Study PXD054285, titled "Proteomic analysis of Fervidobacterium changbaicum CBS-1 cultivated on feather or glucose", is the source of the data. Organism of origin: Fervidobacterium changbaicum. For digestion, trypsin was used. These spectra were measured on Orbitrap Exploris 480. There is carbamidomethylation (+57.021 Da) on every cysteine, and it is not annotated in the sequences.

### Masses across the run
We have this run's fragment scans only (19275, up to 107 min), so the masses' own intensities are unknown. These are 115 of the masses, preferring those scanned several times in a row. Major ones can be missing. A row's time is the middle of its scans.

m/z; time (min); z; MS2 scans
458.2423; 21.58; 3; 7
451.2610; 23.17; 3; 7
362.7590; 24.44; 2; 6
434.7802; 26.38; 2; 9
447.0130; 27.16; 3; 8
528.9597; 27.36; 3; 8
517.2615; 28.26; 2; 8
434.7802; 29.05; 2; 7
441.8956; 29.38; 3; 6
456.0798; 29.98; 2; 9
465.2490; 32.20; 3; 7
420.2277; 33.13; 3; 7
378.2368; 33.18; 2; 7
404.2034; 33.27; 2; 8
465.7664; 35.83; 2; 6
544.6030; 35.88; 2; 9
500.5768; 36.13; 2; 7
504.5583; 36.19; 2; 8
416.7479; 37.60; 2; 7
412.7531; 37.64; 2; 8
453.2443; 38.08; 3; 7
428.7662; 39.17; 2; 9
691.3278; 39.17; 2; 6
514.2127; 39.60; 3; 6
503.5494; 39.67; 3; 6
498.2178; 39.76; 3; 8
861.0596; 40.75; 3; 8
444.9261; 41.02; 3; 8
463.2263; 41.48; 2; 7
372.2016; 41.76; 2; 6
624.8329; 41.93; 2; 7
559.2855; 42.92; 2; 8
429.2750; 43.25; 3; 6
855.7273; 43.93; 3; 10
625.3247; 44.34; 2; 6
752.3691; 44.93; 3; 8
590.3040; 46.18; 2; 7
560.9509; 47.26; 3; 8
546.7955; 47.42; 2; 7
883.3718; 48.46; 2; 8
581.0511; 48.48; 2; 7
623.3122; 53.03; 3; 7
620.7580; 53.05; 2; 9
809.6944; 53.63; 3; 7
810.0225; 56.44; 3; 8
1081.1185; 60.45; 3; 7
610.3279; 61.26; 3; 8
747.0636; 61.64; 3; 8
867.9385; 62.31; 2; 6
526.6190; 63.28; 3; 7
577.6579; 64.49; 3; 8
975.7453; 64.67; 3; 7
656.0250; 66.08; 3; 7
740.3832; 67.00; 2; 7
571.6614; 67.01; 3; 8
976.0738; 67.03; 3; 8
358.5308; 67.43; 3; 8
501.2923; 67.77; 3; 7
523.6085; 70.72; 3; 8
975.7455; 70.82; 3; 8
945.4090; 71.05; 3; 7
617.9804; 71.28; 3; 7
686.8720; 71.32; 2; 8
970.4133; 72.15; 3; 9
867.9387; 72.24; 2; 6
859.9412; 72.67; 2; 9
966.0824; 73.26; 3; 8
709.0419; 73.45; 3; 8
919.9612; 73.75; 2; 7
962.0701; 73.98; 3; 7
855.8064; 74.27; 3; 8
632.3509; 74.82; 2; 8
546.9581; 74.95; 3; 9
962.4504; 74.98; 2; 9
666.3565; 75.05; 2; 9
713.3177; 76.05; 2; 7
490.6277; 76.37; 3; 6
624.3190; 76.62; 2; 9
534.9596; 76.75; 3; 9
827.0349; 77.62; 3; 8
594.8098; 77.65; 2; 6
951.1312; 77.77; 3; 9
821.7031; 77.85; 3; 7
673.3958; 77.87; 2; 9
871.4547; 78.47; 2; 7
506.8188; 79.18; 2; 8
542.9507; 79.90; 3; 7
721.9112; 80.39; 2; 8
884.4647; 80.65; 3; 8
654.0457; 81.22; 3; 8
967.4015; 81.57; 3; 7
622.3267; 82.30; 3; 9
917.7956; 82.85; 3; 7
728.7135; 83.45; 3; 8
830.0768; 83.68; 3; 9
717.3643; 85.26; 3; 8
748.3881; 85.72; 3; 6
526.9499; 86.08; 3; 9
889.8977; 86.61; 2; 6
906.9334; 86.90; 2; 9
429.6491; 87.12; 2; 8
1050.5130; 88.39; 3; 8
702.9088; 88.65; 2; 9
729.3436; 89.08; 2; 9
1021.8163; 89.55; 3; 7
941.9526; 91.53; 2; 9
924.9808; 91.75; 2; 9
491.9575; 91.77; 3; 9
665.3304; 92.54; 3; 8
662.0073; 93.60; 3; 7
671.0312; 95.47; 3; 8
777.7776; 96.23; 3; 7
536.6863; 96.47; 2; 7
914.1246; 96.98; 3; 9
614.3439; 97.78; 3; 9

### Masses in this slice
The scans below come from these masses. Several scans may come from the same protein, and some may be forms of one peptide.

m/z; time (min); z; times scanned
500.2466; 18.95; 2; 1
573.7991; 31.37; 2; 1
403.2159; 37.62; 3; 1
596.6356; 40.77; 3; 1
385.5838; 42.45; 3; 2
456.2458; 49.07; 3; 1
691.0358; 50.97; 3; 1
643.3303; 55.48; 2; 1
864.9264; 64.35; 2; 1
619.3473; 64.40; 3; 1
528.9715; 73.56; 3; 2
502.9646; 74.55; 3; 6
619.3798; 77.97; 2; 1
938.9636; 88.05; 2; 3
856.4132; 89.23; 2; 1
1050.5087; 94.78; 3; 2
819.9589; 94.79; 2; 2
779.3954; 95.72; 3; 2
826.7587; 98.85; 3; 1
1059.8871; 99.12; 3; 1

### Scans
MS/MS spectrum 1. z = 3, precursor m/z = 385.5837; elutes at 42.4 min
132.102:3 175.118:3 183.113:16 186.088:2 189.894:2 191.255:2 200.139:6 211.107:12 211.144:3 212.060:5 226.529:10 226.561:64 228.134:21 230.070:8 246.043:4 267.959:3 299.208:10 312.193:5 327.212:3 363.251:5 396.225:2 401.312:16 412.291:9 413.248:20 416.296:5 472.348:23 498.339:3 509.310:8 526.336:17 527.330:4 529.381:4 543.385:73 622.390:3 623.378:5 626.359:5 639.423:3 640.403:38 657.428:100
Explained peaks: [(175.118, "y1"), (416.296, "y3"), (529.381, "y4"), (327.212, "b3"), (626.359, "b6"), (200.139, "y3-NH3^2")]
Interpretation: RGLIGEILKR (90%)

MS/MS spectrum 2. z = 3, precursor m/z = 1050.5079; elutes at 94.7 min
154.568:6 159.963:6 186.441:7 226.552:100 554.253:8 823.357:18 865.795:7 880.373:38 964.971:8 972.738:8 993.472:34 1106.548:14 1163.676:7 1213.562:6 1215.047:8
Explained peaks: [(554.253, "y4"), (823.357, "y7"), (880.373, "y8"), (993.472, "y9"), (1106.548, "y10")]
Interpretation: TDINGIAHFPAIDTGEYEVIIGGPDSYER (60%)

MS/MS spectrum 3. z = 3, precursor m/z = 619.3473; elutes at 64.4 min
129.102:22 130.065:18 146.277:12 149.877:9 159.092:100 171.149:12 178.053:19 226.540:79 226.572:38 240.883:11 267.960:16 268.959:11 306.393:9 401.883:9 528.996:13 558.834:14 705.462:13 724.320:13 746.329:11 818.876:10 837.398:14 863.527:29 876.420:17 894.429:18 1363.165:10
Explained peaks: [(705.462, "y6"), (863.527, "y8"), (724.320, "b7"), (837.398, "b8"), (894.429, "b9"), (129.102, "y1-H2O"), (876.420, "b9-H2O")]
Interpretation: AVHEASELGVSALLFGKK (90%)

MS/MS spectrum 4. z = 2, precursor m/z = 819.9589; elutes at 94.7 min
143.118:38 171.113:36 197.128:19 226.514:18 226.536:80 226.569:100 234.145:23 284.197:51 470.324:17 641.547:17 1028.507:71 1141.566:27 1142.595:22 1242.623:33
Explained peaks: [(234.145, "y2"), (1028.507, "y10"), (171.113, "b2"), (284.197, "b3"), (143.118, "a2")]
Interpretation: GILLTLGGEGAYFISK (90%)

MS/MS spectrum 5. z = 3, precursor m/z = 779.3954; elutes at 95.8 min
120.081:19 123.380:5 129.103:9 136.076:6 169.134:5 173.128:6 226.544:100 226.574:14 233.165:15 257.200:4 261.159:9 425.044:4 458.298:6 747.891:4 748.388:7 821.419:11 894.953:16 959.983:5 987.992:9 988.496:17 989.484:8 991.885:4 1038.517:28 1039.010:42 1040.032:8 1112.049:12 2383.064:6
Explained peaks: [(747.891, "y12^2"), (821.419, "y13^2"), (894.953, "y14^2"), (987.992, "y16^2"), (1038.517, "y17^2"), (1112.049, "y18^2"), (261.159, "b2"), (233.165, "a2"), (120.081, "immonium F"), (136.076, "immonium Y"), (748.388, "y12^2+i"), (988.496, "y16^2+i"), (1039.010, "y17^2+i")]
Interpretation: IFTGEFFNEFVVRVPESYR (90%)

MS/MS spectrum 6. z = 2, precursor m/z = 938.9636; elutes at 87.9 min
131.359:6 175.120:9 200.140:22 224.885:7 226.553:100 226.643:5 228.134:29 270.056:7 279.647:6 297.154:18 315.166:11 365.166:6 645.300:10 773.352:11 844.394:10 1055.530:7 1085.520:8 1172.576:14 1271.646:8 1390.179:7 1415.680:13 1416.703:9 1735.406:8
Explained peaks: [(645.300, "y6"), (773.352, "y8"), (844.394, "y9"), (1085.520, "y11"), (1172.576, "y12"), (1271.646, "y13"), (1415.680, "y15"), (228.134, "b2"), (315.166, "b3"), (297.154, "b3-H2O"), (200.140, "a2")]
Interpretation: NLSFGSVSLQAGAHFGGID (99%)

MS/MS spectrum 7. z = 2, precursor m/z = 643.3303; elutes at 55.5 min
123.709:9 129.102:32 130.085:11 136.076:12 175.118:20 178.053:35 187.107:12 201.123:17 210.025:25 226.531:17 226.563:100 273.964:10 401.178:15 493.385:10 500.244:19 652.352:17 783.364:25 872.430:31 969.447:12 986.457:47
Explained peaks: [(175.118, "y1"), (652.352, "y5"), (872.430, "y7"), (986.457, "y8"), (201.123, "b2"), (969.447, "y8-NH3"), (136.076, "immonium Y")]
Interpretation: ISVNGYSYNIR (99%)

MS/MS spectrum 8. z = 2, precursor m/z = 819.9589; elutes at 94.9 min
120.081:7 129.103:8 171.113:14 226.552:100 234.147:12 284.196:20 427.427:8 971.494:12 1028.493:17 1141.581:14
The same precursor as scan 4 and at about the same time. Recurring here: that scan's b2, b3, y2 and y10.
Explained peaks: [(234.147, "y2"), (971.494, "y9"), (1028.493, "y10"), (1141.581, "y11"), (171.113, "b2"), (284.196, "b3"), (129.103, "y1-H2O"), (120.081, "immonium F")]
Interpretation: GILLTLGGEGAYFISK (90%)

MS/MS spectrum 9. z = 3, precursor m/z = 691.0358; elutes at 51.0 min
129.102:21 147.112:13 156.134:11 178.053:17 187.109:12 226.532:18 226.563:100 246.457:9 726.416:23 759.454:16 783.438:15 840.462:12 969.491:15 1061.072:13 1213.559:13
Explained peaks: [(147.112, "y1"), (759.454, "y6"), (726.416, "b6"), (783.438, "b7"), (840.462, "b8"), (969.491, "b9"), (1213.559, "b11"), (129.102, "y1-H2O")]
Interpretation: VIRDELGGEEDVEIKELK (90%)

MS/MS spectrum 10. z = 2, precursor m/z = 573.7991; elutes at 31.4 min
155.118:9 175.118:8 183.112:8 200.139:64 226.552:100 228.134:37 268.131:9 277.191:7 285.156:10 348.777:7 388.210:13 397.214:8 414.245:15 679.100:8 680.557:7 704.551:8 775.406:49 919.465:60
Explained peaks: [(175.118, "y1"), (414.245, "y4"), (775.406, "y7"), (388.210, "y7^2"), (919.465, "y9"), (228.134, "b2"), (285.156, "b3"), (397.214, "y4-NH3"), (268.131, "b3-NH3"), (200.139, "a2")]
Interpretation: NLGSPTYPAAR (99%)

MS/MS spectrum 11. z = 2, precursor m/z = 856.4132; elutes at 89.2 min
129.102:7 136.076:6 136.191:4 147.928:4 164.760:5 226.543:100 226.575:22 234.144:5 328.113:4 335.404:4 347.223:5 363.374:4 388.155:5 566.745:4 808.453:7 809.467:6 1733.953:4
Explained peaks: [(234.144, "y2"), (347.223, "y3"), (808.453, "y8"), (388.155, "b3"), (129.102, "y1-H2O")]
Interpretation: [-17.0265]-QFEESNSVGSGFIISK (90%)

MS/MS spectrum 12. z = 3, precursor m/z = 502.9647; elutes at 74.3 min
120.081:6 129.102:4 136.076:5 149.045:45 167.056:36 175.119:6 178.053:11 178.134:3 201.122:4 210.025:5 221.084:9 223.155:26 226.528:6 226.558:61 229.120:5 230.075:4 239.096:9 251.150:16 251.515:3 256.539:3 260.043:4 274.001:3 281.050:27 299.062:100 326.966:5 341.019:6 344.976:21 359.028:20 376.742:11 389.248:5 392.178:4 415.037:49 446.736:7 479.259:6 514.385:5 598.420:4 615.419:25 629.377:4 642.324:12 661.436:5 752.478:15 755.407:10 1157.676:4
Explained peaks: [(175.119, "y1"), (389.248, "y3"), (615.419, "y5"), (752.478, "y6"), (376.742, "y6^2"), (1157.676, "y9"), (251.150, "b2"), (479.259, "b4"), (642.324, "b5"), (755.407, "b6"), (446.736, "b7^2"), (223.155, "a2"), (392.178, "internal VEY"), (136.076, "immonium Y")]
Interpretation: HIVEYLHLLTLR (99%)

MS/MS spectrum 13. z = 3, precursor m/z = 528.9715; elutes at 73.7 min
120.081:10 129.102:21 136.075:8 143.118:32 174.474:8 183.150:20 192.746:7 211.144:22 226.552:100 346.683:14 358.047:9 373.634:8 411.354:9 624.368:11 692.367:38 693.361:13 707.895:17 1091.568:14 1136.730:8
Explained peaks: [(692.367, "y6"), (346.683, "y6^2"), (1091.568, "y10"), (707.895, "y13^2"), (129.102, "y1-H2O"), (143.118, "a2"), (624.368, "internal PLIGDK"), (120.081, "immonium F")]
Interpretation: GLPLIGDKVPEFTAK (60%)

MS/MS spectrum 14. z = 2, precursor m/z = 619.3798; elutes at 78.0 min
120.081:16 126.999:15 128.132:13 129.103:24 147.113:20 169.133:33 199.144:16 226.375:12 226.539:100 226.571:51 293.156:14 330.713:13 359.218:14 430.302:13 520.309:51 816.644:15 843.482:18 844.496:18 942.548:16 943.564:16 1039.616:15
Explained peaks: [(147.113, "y1"), (430.302, "y4"), (843.482, "y8"), (942.548, "y9"), (1039.616, "y10"), (520.309, "y10^2"), (199.144, "b2"), (129.103, "y1-H2O")]
Interpretation: VVPVDLNAIGLK (90%)

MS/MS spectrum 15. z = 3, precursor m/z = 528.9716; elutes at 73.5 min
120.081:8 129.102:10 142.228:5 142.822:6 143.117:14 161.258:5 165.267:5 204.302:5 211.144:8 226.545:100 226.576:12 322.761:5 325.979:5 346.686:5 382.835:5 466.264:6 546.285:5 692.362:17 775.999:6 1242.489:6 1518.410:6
Explained peaks: [(466.264, "y4"), (692.362, "y6"), (346.686, "y6^2"), (546.285, "y10^2"), (129.102, "y1-H2O"), (143.117, "a2"), (120.081, "immonium F")]
Interpretation: GLPLIGDKVPEFTAK (60%)

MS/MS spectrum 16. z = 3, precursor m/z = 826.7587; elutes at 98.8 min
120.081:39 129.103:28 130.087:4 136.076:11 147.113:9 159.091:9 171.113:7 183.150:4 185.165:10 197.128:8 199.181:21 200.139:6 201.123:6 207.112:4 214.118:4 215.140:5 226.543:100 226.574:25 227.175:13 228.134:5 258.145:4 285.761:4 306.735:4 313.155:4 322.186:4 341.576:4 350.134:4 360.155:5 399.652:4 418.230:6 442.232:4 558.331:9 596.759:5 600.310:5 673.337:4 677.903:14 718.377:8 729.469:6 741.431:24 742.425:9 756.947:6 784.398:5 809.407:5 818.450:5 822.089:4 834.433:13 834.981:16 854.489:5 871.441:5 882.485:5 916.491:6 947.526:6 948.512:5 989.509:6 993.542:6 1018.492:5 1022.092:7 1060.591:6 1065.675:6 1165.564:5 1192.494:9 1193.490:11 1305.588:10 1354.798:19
Explained peaks: [(147.113, "y1"), (558.331, "y5"), (834.433, "y7"), (947.526, "y8"), (1060.591, "y9"), (1192.494, "b10"), (596.759, "b10^2"), (1305.588, "b11"), (129.103, "y1-H2O"), (130.087, "y1-NH3"), (120.081, "immonium F"), (1193.490, "b10+i")]
Interpretation: MELREDMTGEILLIFEPNTVK (90%)

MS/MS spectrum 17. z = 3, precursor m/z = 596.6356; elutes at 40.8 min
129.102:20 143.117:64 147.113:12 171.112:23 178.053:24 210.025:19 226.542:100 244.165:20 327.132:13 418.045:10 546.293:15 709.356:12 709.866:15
Explained peaks: [(147.113, "y1"), (546.293, "y10^2"), (709.356, "y13^2"), (171.112, "b2"), (129.102, "y1-H2O"), (143.117, "a2"), (327.132, "internal PND")]
Interpretation: AVEAPNDPNHPDLASIK (90%)

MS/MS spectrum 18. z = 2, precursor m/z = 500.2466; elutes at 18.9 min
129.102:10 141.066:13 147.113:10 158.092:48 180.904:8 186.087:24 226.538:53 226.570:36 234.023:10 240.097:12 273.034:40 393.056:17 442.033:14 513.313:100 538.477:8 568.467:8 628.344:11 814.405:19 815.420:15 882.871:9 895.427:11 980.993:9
Explained peaks: no ion series assigned
Interpretation: no peptide assigned

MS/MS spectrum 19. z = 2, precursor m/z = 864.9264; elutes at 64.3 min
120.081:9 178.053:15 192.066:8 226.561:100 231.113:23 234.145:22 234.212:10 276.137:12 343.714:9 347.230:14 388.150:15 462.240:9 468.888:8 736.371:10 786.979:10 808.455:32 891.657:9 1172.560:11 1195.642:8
Relative to scan 11, this peptide measures about 17.03 Da heavier. Recurring here: scan 11's y2, y3 and y8.
Explained peaks: [(234.145, "y2"), (347.230, "y3"), (808.455, "y8"), (1195.642, "y12"), (276.137, "b2"), (388.150, "b3-NH3"), (120.081, "immonium F")]
Interpretation: QFEESNSVGSGFIISK (90%)

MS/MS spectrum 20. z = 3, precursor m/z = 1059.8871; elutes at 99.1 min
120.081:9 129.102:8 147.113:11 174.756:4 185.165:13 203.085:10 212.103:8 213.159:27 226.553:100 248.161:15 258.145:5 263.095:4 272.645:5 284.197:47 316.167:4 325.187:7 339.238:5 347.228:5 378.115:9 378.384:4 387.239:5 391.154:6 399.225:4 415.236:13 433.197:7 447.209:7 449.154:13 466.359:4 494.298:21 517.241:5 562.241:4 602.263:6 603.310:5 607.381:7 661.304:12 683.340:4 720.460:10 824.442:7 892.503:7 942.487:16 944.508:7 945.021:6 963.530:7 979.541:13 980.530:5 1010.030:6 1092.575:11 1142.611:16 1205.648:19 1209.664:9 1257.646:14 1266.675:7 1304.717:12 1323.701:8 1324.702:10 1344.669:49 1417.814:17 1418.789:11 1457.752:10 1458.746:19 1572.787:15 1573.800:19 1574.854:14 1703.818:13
Explained peaks: [(147.113, "y1"), (942.487, "y8"), (1209.664, "y11"), (1266.675, "y12"), (1323.701, "y13"), (824.442, "y16^2"), (391.154, "b4"), (603.310, "b6"), (129.102, "y1-H2O"), (258.145, "y2-H2O"), (1418.789, "y14-H2O"), (944.508, "y19-NH3^2"), (120.081, "immonium F"), (1324.702, "y13+i")]
Interpretation: FGADIVVGEGQSLGVTPNLGGPGIGFFTTLEK (90%)

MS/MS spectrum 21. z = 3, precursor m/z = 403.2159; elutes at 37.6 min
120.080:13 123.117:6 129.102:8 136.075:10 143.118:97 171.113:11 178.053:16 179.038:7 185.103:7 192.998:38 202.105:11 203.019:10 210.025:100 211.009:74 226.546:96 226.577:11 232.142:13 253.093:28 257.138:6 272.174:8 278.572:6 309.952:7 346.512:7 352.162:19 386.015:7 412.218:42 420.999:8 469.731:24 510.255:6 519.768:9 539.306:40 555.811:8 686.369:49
Explained peaks: [(232.142, "y2"), (185.103, "y3^2"), (539.306, "y5"), (686.369, "y6"), (412.218, "y7^2"), (469.731, "y8^2"), (346.512, "y9^3"), (171.113, "b2"), (510.255, "y9-H2O^2"), (143.118, "a2"), (352.162, "internal VDH"), (120.080, "immonium F")]
Interpretation: GIVDHFGLHGR (99%)

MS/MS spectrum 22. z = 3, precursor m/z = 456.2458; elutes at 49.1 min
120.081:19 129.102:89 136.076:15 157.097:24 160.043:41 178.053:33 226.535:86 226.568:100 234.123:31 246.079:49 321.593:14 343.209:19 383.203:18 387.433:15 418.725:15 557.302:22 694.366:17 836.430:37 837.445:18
Explained peaks: [(343.209, "y3"), (557.302, "y5"), (694.366, "y6"), (383.203, "y7^2"), (836.430, "y8"), (418.725, "y8^2"), (157.097, "b2"), (129.102, "a2"), (120.081, "immonium F")]
Interpretation: GVNFIAAHVDAPR (99%)

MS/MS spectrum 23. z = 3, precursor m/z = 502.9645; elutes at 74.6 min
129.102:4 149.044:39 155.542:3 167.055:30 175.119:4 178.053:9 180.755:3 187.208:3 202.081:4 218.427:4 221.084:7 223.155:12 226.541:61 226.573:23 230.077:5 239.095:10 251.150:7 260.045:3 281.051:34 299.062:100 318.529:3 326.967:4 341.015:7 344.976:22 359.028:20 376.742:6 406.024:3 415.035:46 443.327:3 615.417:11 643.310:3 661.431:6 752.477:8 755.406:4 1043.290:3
Same precursor as scan 12 and at about the same time. The peaks in common include scan 12's b2, b6, y1, y5, y6 and y6^2.
Explained peaks: [(175.119, "y1"), (615.417, "y5"), (752.477, "y6"), (376.742, "y6^2"), (251.150, "b2"), (755.406, "b6"), (223.155, "a2")]
Interpretation: HIVEYLHLLTLR (90%)

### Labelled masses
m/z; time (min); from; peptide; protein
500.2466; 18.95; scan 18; unassigned; -
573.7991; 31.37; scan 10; NLGSPTYPAAR; ABC transporter substrate-binding protein (A0ABX5QRY7)
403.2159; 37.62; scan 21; GIVDHFGLHGR; -
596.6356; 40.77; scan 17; AVEAPNDPNHPDLASIK; -
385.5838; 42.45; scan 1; RGLIGEILKR; -
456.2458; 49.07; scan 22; GVNFIAAHVDAPR; -
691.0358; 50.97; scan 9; VIRDELGGEEDVEIKELK; -
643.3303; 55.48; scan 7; ISVNGYSYNIR; PDZ domain-containing protein (A0ABX5QR70)
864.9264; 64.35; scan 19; QFEESNSVGSGFIISK; PDZ domain-containing protein (A0ABX5QR70)
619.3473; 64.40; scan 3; AVHEASELGVSALLFGKK; -
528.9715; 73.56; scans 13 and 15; GLPLIGDKVPEFTAK (uncertain); Peroxiredoxin (A0AAE5XBZ0), if the peptide is right
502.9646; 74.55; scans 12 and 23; HIVEYLHLLTLR; -
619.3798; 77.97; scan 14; VVPVDLNAIGLK; ABC transporter substrate-binding protein (A0ABX5QRY7)
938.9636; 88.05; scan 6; NLSFGSVSLQAGAHFGGID; -
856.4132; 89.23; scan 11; [-17.0265]-QFEESNSVGSGFIISK; PDZ domain-containing protein (A0ABX5QR70)
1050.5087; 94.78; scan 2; TDINGIAHFPAIDTGEYEVIIGGPDSYER (uncertain); -
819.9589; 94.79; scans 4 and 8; GILLTLGGEGAYFISK; -
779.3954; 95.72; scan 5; IFTGEFFNEFVVRVPESYR; -
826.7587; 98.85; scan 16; MELREDMTGEILLIFEPNTVK; -
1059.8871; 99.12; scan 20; FGADIVVGEGQSLGVTPNLGGPGIGFFTTLEK; -

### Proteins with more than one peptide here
- Scans 7, 11 and 19: 2 peptides of PDZ domain-containing protein (CBS1_03955, A0ABX5QR70). These scans cover residues 76-91 and 412-422 of its 458 residues.
- Scans 10 and 14: 2 peptides of ABC transporter substrate-binding protein (CBS1_05560, A0ABX5QRY7). These scans cover residues 97-108 and 241-251 of its 421 residues.